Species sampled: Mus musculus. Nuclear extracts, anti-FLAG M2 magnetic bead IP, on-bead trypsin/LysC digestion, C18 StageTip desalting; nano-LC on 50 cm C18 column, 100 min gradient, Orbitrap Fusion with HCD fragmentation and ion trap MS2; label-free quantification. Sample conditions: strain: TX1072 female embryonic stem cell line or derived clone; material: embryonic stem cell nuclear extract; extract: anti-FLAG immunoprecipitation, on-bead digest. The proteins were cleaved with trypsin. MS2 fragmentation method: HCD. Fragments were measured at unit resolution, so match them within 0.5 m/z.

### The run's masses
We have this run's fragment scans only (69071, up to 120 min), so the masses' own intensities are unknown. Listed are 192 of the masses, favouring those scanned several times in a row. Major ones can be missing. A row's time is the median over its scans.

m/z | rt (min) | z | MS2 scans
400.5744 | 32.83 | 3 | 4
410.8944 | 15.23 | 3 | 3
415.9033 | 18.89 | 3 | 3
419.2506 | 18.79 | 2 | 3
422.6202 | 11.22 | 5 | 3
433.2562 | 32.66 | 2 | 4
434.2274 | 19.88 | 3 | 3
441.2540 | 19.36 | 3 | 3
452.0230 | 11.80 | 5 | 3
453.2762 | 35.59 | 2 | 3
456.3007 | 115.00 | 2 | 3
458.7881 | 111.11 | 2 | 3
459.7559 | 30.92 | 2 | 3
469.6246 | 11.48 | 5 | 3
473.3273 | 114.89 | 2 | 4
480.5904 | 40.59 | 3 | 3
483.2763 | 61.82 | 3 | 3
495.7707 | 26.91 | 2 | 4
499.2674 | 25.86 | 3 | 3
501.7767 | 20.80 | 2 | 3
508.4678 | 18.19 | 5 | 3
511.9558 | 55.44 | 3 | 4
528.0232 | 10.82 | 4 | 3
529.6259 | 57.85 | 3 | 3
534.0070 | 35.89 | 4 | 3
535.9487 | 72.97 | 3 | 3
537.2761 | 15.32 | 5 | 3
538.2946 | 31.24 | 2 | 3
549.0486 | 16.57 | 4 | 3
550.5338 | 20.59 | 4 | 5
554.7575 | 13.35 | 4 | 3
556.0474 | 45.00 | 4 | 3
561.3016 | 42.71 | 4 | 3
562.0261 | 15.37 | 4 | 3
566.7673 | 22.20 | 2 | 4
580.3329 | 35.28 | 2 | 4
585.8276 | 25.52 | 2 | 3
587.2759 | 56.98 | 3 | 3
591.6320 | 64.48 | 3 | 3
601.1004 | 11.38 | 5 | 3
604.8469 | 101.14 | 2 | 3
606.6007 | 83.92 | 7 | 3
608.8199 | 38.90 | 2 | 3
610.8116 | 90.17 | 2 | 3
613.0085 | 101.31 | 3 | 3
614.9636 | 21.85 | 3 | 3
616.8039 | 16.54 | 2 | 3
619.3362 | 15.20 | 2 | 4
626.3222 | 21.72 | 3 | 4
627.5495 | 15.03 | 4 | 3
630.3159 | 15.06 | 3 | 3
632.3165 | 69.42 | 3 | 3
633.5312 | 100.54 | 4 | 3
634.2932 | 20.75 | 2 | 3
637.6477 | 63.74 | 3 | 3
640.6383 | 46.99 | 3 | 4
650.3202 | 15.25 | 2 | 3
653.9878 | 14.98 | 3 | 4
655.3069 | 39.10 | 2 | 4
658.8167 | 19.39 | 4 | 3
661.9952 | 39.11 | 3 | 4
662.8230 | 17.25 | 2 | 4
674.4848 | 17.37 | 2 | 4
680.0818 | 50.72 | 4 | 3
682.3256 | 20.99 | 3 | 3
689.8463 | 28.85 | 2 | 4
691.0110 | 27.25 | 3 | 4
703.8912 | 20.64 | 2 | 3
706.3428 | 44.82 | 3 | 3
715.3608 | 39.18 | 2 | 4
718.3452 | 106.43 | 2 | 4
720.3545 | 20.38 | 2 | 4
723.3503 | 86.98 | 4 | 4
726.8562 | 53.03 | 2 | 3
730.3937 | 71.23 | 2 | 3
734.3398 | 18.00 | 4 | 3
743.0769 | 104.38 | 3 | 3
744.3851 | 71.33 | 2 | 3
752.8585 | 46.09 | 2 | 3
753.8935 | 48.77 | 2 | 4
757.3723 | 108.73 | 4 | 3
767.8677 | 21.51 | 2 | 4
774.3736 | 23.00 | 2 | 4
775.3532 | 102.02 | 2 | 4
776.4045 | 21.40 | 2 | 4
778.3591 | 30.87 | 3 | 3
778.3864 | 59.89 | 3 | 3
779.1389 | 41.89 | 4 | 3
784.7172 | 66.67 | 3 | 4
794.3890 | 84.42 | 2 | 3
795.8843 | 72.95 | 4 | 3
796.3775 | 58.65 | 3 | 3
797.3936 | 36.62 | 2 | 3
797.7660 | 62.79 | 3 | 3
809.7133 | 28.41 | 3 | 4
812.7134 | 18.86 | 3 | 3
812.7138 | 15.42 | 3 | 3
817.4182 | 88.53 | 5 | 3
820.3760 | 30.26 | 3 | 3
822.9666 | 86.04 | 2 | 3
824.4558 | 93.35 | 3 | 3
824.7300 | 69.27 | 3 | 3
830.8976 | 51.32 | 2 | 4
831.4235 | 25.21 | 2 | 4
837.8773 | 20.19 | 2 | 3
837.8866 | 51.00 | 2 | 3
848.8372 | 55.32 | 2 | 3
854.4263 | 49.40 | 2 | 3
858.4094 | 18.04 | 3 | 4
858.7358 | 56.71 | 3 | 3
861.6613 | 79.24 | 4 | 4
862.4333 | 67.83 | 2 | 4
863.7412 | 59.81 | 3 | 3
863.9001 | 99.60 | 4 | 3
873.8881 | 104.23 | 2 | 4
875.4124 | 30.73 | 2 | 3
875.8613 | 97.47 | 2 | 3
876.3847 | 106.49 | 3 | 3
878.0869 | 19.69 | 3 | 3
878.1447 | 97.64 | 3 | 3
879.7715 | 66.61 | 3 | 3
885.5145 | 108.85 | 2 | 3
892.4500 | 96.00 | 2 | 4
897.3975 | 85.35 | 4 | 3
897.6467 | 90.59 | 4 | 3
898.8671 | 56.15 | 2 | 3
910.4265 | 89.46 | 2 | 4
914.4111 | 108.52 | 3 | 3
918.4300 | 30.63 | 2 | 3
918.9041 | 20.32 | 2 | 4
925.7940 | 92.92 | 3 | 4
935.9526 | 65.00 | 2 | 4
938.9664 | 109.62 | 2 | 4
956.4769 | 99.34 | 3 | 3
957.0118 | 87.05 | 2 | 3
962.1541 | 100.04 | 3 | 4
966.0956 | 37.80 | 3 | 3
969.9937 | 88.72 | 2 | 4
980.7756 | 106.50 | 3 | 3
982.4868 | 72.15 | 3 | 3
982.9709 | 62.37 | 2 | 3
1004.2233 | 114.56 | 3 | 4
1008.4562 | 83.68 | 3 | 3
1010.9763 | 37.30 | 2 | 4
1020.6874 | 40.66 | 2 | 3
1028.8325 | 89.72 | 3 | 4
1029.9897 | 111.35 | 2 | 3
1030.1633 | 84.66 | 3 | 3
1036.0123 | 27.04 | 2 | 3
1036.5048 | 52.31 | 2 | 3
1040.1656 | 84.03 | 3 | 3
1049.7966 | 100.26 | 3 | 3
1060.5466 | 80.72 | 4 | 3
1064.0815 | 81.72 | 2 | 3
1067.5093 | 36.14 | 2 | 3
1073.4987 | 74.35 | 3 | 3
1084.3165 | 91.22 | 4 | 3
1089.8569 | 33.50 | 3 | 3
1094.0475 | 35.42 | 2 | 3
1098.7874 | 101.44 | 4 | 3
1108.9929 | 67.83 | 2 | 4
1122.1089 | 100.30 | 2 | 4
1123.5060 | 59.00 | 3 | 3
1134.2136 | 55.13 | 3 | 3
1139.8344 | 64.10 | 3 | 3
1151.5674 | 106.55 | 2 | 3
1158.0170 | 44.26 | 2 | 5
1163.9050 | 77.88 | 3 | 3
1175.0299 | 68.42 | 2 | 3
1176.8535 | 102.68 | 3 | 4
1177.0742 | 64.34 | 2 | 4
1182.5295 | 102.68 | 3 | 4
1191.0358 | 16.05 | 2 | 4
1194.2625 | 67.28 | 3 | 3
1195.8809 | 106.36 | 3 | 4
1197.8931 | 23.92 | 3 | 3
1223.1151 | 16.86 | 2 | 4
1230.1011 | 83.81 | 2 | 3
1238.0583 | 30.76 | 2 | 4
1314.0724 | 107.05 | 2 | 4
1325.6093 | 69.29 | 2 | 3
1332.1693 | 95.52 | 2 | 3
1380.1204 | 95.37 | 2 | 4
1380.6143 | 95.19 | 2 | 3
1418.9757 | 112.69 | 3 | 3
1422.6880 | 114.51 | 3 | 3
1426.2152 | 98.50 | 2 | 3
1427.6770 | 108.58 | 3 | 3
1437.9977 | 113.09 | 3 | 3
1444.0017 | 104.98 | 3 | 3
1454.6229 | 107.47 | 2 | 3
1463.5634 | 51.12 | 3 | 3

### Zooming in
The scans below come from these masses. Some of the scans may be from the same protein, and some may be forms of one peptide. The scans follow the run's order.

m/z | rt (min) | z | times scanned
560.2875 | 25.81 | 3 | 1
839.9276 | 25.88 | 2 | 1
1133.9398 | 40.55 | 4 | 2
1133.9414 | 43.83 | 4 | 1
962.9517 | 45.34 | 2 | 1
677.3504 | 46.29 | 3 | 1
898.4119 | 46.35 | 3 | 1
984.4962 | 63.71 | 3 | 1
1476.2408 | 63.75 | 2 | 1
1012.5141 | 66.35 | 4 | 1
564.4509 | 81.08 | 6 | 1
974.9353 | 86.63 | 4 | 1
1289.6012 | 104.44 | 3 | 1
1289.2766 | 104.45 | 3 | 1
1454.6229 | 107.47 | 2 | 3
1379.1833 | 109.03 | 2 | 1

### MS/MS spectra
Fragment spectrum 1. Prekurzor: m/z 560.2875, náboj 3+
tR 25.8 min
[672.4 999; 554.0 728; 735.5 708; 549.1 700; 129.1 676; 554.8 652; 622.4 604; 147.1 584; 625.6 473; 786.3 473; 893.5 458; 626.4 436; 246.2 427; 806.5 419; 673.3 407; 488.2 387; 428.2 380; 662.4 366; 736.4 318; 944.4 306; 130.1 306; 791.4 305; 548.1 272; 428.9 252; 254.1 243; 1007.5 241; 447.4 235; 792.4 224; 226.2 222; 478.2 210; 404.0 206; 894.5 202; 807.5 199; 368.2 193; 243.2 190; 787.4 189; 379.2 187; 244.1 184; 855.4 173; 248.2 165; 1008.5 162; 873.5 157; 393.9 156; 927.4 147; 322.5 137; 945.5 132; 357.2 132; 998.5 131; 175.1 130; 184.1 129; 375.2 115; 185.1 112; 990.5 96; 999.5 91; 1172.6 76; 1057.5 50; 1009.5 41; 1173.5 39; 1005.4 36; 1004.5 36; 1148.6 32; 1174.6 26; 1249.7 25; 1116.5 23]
Assigned peaks:
129.1: y_1-H2O
147.1: y_1
248.2: y_2
254.1: y_4^2
379.2: y_3
393.9: b_7^2
404.0: y_7^2
447.4: y_8^2
478.2: b_13^3
488.2: b_4
622.4: y_5
672.4: b_6
673.3: b_6+i
735.5: y_6
736.4: y_6+i
786.3: b_7
787.4: b_7+i
806.5: y_7
807.5: y_7+i
855.4: b_8-H2O
873.5: b_8
893.5: y_8
894.5: y_8+i
927.4: b_9-NH3
944.4: b_9
945.5: b_9+i
990.5: y_9-NH3
1007.5: y_9
1008.5: y_9+i
1057.5: b_10
1172.6: b_11
1173.5: b_11+i
Candidate peptides:
* ERSDALNSAIDKMTK 98%

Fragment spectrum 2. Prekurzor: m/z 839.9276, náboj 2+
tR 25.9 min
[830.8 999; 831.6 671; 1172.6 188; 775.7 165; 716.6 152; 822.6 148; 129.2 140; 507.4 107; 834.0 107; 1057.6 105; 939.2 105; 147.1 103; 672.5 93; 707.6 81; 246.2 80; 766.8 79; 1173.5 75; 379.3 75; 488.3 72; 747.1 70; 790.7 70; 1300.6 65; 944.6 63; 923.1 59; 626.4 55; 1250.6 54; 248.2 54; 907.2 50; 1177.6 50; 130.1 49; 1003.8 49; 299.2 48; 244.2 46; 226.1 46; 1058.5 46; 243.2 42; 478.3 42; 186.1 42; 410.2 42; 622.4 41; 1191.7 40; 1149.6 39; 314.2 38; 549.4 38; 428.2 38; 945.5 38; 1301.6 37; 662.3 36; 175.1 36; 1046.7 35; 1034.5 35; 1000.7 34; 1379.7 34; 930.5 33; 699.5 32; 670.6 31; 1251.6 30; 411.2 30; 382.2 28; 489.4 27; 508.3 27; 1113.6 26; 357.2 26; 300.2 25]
Same neutral mass as scan 1, in a different charge state and at about the same time. Recurring here: scan 1's b_6, b_9, b_10, b_11, y_1, y_2, y_3 and y_5.
Assigned peaks:
129.2: y_1-H2O
147.1: y_1
248.2: y_2
379.3: y_3
488.3: b_4
507.4: y_4
508.3: y_4+i
622.4: y_5
672.5: b_6
707.6: b_13-H2O^2
716.6: b_13^2
775.7: y_14^2
830.8: parent-H2O^2
944.6: b_9
945.5: b_9+i
1057.6: b_10
1058.5: b_10+i
1172.6: b_11
1173.5: b_11+i
1191.7: y_11
1300.6: b_12
1301.6: b_12+i
Candidate peptides:
* ERSDALNSAIDKMTK 99%

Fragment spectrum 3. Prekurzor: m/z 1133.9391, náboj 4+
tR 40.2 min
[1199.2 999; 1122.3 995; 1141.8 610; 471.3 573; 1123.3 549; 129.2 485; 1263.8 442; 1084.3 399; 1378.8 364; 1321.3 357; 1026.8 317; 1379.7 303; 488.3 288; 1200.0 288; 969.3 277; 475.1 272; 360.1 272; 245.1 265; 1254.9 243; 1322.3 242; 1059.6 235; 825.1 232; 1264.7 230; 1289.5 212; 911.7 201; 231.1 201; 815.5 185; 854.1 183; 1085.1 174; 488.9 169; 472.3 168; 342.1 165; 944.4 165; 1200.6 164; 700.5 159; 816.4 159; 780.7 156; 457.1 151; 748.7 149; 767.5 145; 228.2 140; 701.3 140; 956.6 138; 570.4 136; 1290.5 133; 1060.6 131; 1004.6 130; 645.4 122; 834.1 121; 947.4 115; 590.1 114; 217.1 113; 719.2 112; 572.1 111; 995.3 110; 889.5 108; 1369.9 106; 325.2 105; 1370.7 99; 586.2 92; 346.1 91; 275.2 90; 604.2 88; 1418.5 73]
Assigned peaks:
129.2: y_1-H2O
228.2: b_2
275.2: y_2
471.3: y_4
472.3: y_4+i
570.4: y_5
645.4: b_11^2
700.5: b_6
767.5: b_13^2
780.7: y_13^2
815.5: b_7
825.1: b_14^2
854.1: y_14^2
889.5: b_15^2
911.7: y_15^2
944.4: b_8
956.6: y_8
1004.6: b_17^2
1026.8: y_17^2
1059.6: b_9
1060.6: b_9+i
1084.3: y_18^2
1141.8: y_19^2
1199.2: y_20^2
1263.8: y_21^2
1289.5: b_11
1290.5: b_11+i
1321.3: y_22^2
1378.8: y_23^2
1418.5: b_12
Candidate peptides:
* VKLDEDDEDDDEDDEDDEDDDDDDFDEEETEEKVPVKK 99%

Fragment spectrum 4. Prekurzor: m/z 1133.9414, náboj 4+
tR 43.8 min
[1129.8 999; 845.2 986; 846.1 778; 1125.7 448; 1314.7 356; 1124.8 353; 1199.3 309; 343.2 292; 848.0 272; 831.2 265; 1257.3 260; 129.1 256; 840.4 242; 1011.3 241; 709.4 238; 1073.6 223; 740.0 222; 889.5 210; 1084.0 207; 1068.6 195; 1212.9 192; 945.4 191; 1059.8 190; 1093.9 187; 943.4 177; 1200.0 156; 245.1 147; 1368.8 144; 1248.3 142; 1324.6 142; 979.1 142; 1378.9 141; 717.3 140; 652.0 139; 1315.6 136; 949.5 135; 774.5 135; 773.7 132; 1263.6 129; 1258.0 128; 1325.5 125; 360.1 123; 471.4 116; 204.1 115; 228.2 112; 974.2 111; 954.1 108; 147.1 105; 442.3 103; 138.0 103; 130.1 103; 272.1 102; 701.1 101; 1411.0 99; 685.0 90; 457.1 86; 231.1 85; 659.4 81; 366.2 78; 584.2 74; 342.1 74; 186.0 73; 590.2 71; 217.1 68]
Assigned peaks:
129.1: y_1-H2O
147.1: y_1
228.2: b_2
343.2: y_3
442.3: y_4
584.2: b_5
652.0: b_11^2
709.4: b_12^2
943.4: b_8
1068.6: b_18^2
1129.8: parent-H2O^4
1199.3: y_20^2
1257.3: y_21^2
1314.7: y_22^2
1378.9: y_23^2
Candidate peptides:
* KVKLDEDDEDDDEDDEDDEDDDDDDFDEEETEEKVPVK 90%

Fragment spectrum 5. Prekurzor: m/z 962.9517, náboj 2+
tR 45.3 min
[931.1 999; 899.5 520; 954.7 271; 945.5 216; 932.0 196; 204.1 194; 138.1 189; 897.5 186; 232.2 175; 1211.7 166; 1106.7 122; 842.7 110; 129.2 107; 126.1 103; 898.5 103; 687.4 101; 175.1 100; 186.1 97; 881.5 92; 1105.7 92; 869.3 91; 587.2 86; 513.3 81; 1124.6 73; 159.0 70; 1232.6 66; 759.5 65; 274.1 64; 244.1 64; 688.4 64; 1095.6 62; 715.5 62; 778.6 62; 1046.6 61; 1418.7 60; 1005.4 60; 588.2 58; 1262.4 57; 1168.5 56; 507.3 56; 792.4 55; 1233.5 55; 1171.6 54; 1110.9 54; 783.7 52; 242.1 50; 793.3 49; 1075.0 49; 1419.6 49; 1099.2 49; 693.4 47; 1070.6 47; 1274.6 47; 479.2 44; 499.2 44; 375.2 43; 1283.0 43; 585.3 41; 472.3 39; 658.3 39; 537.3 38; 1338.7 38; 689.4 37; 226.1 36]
Assigned peaks:
159.0: W immonium
175.1: y_1
232.2: y_2
242.1: b_2
479.2: a_5
507.3: b_5
513.3: y_5
693.4: b_7
715.5: y_7
778.6: y_14^2
842.7: y_16^2
897.5: y_17-H2O^2
945.5: y_9
1046.6: y_10
1095.6: b_10
1232.6: y_11
1233.5: y_11+i
1418.7: y_13
1419.6: y_13+i
Candidate peptides:
* LQAGHGEWTDDMAPALGR 99%

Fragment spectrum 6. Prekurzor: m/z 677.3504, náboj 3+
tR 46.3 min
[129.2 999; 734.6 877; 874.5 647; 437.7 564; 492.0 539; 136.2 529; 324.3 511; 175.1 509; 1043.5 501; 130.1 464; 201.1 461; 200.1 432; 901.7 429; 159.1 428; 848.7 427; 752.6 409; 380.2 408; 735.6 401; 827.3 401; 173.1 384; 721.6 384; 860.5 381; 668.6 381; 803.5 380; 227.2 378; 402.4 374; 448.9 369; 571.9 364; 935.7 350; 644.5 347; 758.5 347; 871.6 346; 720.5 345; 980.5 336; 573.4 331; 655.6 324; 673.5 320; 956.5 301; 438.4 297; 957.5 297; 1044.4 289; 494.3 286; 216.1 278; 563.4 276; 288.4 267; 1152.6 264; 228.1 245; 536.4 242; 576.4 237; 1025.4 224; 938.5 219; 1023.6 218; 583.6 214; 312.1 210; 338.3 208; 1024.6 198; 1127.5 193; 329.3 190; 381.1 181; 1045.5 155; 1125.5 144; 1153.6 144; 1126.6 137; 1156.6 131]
Assigned peaks:
338.3: b_6^2
402.4: b_7^2 or b_11^3
437.7: b_8^2
494.3: b_9^2
576.4: b_5
803.5: b_7
827.3: y_7
874.5: b_8
938.5: y_8-H2O
956.5: y_8
1043.5: y_9
1044.4: y_9+i
1156.6: y_10
Candidate peptides:
* KHVNPVQALSEFKAM(+15.99)DSI 90%

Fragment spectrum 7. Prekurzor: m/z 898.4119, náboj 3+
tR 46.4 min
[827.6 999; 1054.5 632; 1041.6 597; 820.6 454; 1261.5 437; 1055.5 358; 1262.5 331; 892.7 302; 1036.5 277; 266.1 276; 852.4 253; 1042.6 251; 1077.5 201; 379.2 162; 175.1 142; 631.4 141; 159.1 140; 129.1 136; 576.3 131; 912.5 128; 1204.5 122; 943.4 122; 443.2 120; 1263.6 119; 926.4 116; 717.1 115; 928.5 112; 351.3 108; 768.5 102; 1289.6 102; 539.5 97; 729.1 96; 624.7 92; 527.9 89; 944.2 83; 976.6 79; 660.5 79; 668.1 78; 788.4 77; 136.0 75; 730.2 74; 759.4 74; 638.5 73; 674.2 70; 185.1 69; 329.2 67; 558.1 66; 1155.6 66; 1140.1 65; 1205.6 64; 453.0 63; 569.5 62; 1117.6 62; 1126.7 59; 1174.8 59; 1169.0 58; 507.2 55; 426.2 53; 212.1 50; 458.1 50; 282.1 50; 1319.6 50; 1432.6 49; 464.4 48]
Assigned peaks:
136.0: Y immonium
212.1: b_3-H2O
329.2: y_2
527.9: b_11^2
539.5: y_9^2
576.3: b_12^2
624.7: b_13^2
631.4: y_11^2
660.5: b_14^2
717.1: b_15^2
820.6: y_15^2
852.4: y_7
892.7: parent-H2O^3
912.5: b_19-H2O^2
926.4: b_10
1036.5: b_11-H2O
1054.5: b_11
1055.5: b_11+i
1077.5: y_9
1261.5: y_11
1262.5: y_11+i
1319.6: b_14
1432.6: b_15
Candidate peptides:
* AASASDHQASQPPALPSPQPHDSSYF 90%

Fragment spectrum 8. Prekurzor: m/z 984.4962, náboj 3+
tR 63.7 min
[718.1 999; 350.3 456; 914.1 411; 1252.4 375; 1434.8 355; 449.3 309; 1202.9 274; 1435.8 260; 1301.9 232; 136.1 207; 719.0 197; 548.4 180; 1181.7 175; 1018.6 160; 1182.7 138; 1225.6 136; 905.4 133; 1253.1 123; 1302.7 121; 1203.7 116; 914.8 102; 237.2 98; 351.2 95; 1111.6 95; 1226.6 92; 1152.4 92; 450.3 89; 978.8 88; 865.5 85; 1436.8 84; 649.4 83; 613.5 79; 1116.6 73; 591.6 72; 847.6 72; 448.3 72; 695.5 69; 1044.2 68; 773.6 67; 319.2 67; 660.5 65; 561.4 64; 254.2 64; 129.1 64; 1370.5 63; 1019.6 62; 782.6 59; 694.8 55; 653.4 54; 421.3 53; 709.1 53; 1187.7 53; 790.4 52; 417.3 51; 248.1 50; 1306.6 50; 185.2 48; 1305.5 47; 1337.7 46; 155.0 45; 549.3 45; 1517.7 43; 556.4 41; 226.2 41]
Assigned peaks:
129.1: y_1-H2O
136.1: Y immonium
185.2: a_2
248.1: y_2
319.2: y_3
350.3: b_3
351.2: b_3+i
421.3: a_4
448.3: y_4
449.3: b_4
450.3: b_4+i
548.4: b_5
549.3: b_5+i
556.4: b_10^2
561.4: y_5
591.6: y_10^2
613.5: b_11^2
649.4: b_6
660.5: y_6
694.8: b_12^2
718.1: y_13^2
773.6: y_14-H2O^2
782.6: y_14^2
847.6: b_8-H2O
865.5: b_8
914.1: y_24^3
1018.6: y_9
1019.6: y_9+i
1044.2: y_18^2
1111.6: b_10
1152.4: y_20^2
1181.7: y_10
1182.7: y_10+i
1202.9: y_21^2
1225.6: b_11
1226.6: b_11+i
1252.4: y_22^2
1253.1: b_22^2
1301.9: y_23^2
1337.7: y_12
1434.8: y_13
1435.8: y_13+i
1517.7: b_13
Candidate peptides:
* VIHVVTSEMDNYEPGVYTEKVLEATK 99%

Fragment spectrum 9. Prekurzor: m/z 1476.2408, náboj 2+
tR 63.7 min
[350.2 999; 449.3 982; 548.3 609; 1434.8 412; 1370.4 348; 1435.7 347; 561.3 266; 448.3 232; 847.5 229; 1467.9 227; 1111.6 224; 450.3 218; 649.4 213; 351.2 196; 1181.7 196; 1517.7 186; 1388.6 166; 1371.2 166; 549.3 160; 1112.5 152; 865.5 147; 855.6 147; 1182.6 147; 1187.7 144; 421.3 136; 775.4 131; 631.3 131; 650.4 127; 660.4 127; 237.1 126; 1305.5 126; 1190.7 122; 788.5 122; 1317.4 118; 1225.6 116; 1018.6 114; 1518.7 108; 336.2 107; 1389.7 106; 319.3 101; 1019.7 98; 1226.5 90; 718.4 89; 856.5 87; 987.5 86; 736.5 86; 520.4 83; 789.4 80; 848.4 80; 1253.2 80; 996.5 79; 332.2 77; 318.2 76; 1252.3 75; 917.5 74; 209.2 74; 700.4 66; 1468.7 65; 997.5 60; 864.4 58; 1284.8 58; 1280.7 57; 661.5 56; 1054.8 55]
Same neutral mass as scan 8, in a different charge state and at about the same time. Recurring here: scan 8's y_3, y_4, y_5, y_6, y_9, y_10, y_13 and y_22^2.
Assigned peaks:
319.3: y_3
332.2: b_3-H2O
350.2: b_3
351.2: b_3+i
421.3: a_4
448.3: y_4
449.3: b_4
450.3: b_4+i
520.4: a_5
548.3: b_5
549.3: b_5+i
561.3: y_5
631.3: b_6-H2O
649.4: b_6
660.4: y_6
661.5: y_6+i
718.4: b_7-H2O or y_13^2
736.5: b_7
788.5: y_7
789.4: y_7+i
847.5: b_8-H2O
865.5: b_8
917.5: y_8
996.5: b_9
997.5: b_9+i
1018.6: y_9
1111.6: b_10
1112.5: b_10+i
1181.7: y_10
1182.6: y_10+i
1225.6: b_11
1226.5: b_11+i
1252.3: y_22^2
1280.7: y_11
1370.4: y_24^2
1388.6: b_12
1389.7: b_12+i
1434.8: y_13
1435.7: y_13+i
1517.7: b_13
1518.7: b_13+i
Candidate peptides:
* VIHVVTSEMDNYEPGVYTEKVLEATK 99%

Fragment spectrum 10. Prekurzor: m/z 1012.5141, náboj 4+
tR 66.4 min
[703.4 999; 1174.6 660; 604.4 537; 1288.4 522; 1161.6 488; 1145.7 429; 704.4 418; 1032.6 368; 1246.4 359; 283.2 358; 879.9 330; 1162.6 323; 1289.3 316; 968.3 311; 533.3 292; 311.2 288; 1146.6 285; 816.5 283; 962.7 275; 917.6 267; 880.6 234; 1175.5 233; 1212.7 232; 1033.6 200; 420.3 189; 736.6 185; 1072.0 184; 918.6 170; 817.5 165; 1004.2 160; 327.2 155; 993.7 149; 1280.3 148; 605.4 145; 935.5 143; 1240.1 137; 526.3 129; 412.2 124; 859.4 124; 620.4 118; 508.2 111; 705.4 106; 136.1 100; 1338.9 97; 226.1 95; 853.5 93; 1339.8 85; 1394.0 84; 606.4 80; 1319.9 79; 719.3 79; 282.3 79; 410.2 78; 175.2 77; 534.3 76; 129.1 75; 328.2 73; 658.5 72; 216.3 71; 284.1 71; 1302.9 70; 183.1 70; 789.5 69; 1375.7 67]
Assigned peaks:
136.1: Y immonium
175.2: y_1
283.2: a_2
311.2: b_2
412.2: b_3
420.3: y_3
508.2: b_4-H2O
526.3: b_4
533.3: y_4
534.3: y_4+i
604.4: y_5
605.4: y_5+i
703.4: y_6
704.4: y_6+i
719.3: b_6-NH3
736.6: b_13^2
789.5: b_7-H2O
816.5: y_7
817.5: y_7+i
859.4: y_24^3
917.6: y_8
918.6: y_8+i
935.5: b_8
1032.6: y_9 or b_9
1145.7: b_10
1146.6: b_10+i
1161.6: y_10
1162.6: y_10+i
1174.6: y_33^3
1240.1: y_23^2 or y_35-H2O^3
1246.4: y_35^3
1288.4: y_24^2
1338.9: y_25^2
1394.0: b_26^2 or y_26-H2O^2
Candidate peptides:
* FYTNPIAKPIPQTPESVGNKNNSSSNVEDTIVALNMR picked at isotope +1 50%
* FYTNPIAKPIPQTPESVGNKNNSSSN(+0.98)VEDTIVALNMR 15%
* FYTNPIAKPIPQTPESVGNKNN(+0.98)SSSNVEDTIVALNMR 5%
* FYTNPIAKPIPQTPESVGNKN(+0.98)NSSSNVEDTIVALNMR 5%
* something unlisted 25%

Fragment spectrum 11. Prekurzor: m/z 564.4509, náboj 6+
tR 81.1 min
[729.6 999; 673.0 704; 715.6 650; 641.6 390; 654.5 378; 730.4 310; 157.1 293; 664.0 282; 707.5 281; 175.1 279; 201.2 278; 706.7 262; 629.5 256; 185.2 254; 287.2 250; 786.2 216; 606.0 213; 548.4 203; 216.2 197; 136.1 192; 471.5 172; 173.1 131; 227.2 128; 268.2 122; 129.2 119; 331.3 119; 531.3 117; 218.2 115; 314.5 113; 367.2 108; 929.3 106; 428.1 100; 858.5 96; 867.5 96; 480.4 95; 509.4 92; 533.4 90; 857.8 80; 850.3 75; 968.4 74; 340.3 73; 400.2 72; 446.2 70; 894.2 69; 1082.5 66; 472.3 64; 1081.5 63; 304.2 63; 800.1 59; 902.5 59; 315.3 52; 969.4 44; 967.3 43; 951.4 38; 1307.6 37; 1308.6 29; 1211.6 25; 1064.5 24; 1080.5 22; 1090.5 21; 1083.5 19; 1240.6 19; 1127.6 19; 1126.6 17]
Assigned peaks:
157.1: y_1-H2O
175.1: y_1
201.2: b_3^2
287.2: b_2-NH3
304.2: b_2
331.3: y_2
446.2: y_3
548.4: y_9^2
606.0: y_10^2
629.5: b_10^2
641.6: y_11^2
673.0: b_11^2
706.7: y_12^2
729.6: b_12^2
786.2: b_13^2
929.3: b_17^2
Candidate peptides:
* FRPSLEERLESIISGAALMADSSCTRDDRR 99%

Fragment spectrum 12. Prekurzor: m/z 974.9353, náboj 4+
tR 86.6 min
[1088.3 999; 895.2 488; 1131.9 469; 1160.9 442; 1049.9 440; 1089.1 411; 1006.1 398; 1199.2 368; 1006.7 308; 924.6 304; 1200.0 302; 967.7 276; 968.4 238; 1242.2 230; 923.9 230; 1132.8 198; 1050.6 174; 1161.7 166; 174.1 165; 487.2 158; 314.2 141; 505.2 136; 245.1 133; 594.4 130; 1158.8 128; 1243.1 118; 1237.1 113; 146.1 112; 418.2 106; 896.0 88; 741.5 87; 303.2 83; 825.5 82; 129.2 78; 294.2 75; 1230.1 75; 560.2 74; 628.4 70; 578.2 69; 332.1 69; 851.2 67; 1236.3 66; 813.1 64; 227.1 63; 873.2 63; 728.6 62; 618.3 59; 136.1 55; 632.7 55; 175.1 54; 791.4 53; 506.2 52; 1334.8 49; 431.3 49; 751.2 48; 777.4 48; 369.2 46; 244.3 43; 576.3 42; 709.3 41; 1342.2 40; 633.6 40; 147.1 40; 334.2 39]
Assigned peaks:
129.2: y_1-H2O
136.1: Y immonium
146.1: a_1
174.1: b_1
294.2: y_2
303.2: b_2
418.2: b_3
431.3: y_3
487.2: b_4-H2O
505.2: b_4
506.2: b_4+i
594.4: y_4
618.3: b_5-H2O
709.3: y_5
751.2: b_6
777.4: y_13^2
791.4: b_13^2
851.2: y_14^2
895.2: y_22^3
923.9: y_23^3
967.7: y_24^3
1006.1: y_25^3
1049.9: y_26^3
1088.3: y_27^3
1131.9: y_28^3
1158.8: y_19^2
1160.9: y_29^3
1199.2: y_30^3
1237.1: y_20^2
1242.2: y_31^3
Candidate peptides:
* (+42.01)-MEDSMDMDMSPLRPQNYLFGCELKADKDYHFK 99%

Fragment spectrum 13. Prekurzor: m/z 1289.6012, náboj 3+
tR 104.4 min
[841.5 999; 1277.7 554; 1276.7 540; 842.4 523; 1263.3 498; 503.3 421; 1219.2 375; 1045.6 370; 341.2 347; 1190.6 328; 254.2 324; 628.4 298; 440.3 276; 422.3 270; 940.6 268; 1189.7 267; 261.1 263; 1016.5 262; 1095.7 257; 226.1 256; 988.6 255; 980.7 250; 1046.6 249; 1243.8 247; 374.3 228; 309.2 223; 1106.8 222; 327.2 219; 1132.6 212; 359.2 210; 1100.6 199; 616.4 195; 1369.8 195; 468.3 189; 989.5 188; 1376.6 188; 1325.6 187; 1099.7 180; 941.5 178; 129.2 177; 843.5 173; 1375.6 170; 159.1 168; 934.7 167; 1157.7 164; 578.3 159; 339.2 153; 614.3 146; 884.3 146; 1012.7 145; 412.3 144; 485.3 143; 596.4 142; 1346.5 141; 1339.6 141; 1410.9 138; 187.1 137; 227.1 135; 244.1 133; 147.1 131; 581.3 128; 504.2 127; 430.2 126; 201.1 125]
Assigned peaks:
129.2: y_1-H2O
147.1: y_1
159.1: b_2
244.1: y_2-NH3 or a_3
254.2: b_3-H2O
261.1: y_2
341.2: b_4-H2O
359.2: b_4
374.3: y_3
430.2: a_5
440.3: b_5-H2O
485.3: y_4-H2O
503.3: y_4
504.2: y_4+i
596.4: b_7-H2O
614.3: b_7
616.4: y_5
841.5: y_7
842.4: y_7+i
988.6: y_8
989.5: y_8+i
1016.5: b_11
1045.6: y_9
1046.6: y_9+i
1132.6: y_10
1189.7: y_11
1276.7: y_12
Candidate peptides:
* GTISVGVDATDLFDRYDEEYEDVSGSGFPQIEINK picked at isotope +1 40%
* GTISVGVDATDLFDR(+0.98)YDEEYEDVSGSGFPQIEINK 40%
* something unlisted 20%

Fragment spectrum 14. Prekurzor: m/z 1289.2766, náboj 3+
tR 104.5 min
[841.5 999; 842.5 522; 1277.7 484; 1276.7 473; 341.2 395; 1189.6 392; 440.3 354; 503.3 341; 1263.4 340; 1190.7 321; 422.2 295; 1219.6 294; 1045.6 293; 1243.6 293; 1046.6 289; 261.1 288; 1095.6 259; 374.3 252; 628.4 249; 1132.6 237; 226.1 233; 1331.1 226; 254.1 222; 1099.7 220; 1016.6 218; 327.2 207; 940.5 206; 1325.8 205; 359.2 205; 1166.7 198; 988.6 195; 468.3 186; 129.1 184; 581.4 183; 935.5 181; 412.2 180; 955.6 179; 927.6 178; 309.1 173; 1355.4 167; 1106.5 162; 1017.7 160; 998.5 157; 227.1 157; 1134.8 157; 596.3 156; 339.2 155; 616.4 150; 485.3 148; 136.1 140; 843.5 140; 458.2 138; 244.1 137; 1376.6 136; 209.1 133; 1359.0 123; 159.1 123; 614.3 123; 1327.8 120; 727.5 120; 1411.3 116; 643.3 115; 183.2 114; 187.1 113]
Assigned peaks:
129.1: y_1-H2O
136.1: Y immonium
159.1: b_2
244.1: y_2-NH3 or a_3
254.1: b_3-H2O
261.1: y_2
341.2: b_4-H2O
359.2: b_4
374.3: y_3
440.3: b_5-H2O
458.2: b_5
485.3: y_4-H2O
503.3: y_4
596.3: b_7-H2O
614.3: b_7
616.4: y_5
841.5: y_7
842.5: y_7+i
988.6: y_8
998.5: b_11-H2O
1016.6: b_11
1017.7: b_11+i
1045.6: y_9
1132.6: y_10
1189.6: y_11
1190.7: y_11+i
1276.7: y_12 or b_13
1411.3: b_26^2
Candidate peptides:
* GTISVGVDATDLFDRYDEEYEDVSGSGFPQIEINK 90%

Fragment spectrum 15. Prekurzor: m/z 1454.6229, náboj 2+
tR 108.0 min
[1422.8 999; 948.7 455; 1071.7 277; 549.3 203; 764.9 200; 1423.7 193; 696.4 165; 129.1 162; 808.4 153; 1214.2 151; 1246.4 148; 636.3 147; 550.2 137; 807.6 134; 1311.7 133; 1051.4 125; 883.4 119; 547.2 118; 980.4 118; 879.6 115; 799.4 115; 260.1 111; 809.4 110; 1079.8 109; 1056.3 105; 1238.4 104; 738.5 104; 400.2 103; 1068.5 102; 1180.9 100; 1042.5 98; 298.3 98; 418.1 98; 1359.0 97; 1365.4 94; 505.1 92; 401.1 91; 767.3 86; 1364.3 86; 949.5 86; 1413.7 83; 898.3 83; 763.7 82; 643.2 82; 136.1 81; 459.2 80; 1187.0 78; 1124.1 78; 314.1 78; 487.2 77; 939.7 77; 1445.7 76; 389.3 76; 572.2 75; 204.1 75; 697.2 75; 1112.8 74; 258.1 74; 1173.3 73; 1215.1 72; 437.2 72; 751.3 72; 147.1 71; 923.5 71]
Against scan 12, the neutral mass is about 988.48 Da lighter. Shared peaks include scan 12's b_3, b_4 and b_6.
Assigned peaks:
129.1: y_1-H2O
136.1: Y immonium
147.1: y_1
260.1: y_2
389.3: y_3
400.2: b_3-H2O
418.1: b_3
487.2: b_4-H2O
505.1: b_4
549.3: y_5
636.3: b_5
696.4: y_6
697.2: y_6+i
751.3: b_6
799.4: b_13^2
809.4: y_7
898.3: b_7
948.7: y_16^2
1068.5: y_9-H2O
1079.8: y_18^2
1311.7: y_11
1445.7: parent-H2O^2
Candidate peptides:
* (+42.01)-MEDSMDM(+15.99)DMSPLRPQNYLFGCELK 60%
* (+42.01)-MEDSM(+15.99)DMDMSPLRPQNYLFGCELK 25%
* (+42.01)-MEDSMDMDM(+15.99)SPLRPQNYLFGCELK 10%

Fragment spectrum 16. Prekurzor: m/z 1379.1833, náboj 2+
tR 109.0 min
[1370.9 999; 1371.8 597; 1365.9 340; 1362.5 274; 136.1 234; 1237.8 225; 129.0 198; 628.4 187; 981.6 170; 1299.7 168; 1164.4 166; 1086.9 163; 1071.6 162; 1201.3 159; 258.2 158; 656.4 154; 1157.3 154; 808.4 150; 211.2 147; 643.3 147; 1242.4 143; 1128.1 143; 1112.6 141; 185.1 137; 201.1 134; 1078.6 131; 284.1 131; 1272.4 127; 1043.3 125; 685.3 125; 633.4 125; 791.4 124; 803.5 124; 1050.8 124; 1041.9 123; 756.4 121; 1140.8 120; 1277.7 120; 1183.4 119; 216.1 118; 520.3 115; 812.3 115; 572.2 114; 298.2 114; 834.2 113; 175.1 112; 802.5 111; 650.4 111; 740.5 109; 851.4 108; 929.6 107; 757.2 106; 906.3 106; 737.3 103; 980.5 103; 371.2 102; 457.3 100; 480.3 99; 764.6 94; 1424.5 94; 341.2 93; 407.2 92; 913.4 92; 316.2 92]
Assigned peaks:
175.1: y_1
211.2: b_2
371.2: y_3-H2O
520.3: y_4
633.4: y_5
643.3: b_6
980.5: b_9
1043.3: y_8
1424.5: y_12
Candidate peptides:
* LPAFTLSHLESHRAGPRSS(+79.97)IMDVR 35%
* LPAFTLSHLESHRAGPRS(+79.97)SIMDVR 20%
* LPAFTLSHLES(+79.97)HRAGPRSSIMDVR 15%
* LPAFTLS(+79.97)HLESHRAGPRSSIMDVR 5%
* something unlisted 25%

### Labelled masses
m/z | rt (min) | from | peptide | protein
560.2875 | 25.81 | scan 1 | ERSDALNSAIDKMTK | Ctnna1
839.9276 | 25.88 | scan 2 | ERSDALNSAIDKMTK | Ctnna1
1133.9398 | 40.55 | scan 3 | VKLDEDDEDDDEDDEDDEDDDDDDFDEEETEEKVPVKK | Npm1
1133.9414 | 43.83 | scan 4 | KVKLDEDDEDDDEDDEDDEDDDDDDFDEEETEEKVPVK | Npm1
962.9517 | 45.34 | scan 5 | LQAGHGEWTDDMAPALGR | Mib2
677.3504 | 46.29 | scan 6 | KHVNPVQALSEFKAM(+15.99)DSI | Ctnna1
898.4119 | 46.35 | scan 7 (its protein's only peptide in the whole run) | AASASDHQASQPPALPSPQPHDSSYF | Sohlh2 (rests on one peptide)
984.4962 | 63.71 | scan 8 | VIHVVTSEMDNYEPGVYTEKVLEATK | Ctnna1
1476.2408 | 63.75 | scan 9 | VIHVVTSEMDNYEPGVYTEKVLEATK | Ctnna1
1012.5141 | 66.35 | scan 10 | FYTNPIAKPIPQTPESVGNKNNSSSNVEDTIVALNMR picked at isotope +1 (uncertain) | Nup98, if the peptide is right
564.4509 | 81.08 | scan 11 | FRPSLEERLESIISGAALMADSSCTRDDRR | Ctnna1 (or a close relative)
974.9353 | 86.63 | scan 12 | (+42.01)-MEDSMDMDMSPLRPQNYLFGCELKADKDYHFK | Npm1
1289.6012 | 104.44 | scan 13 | GTISVGVDATDLFDRYDEEYEDVSGSGFPQIEINK picked at isotope +1 (uncertain) | Dnajc11
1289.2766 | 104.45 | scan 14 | GTISVGVDATDLFDRYDEEYEDVSGSGFPQIEINK | Dnajc11
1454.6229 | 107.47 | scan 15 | (+42.01)-MEDSMDM(+15.99)DMSPLRPQNYLFGCELK (site uncertain) | Npm1
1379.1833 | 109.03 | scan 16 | LPAFTLSHLESHRAGPRSS(+79.97)IMDVR (only a guess) | Ncln, if the peptide is right

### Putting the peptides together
- Scans 1, 2, 6, 8, 9 and 11: 4 peptides of Catenin alpha-1 (Ctnna1, P26231). These scans cover residues 301-330, 359-373, 552-577 and 889-906 of its 906 residues. 1 of the peptides could also come from a close relative.
- Scans 3, 4, 12 and 15: 4 peptides of Nucleophosmin (Npm1, Q61937). These scans cover residues 1-32 and 155-193 of its 292 residues.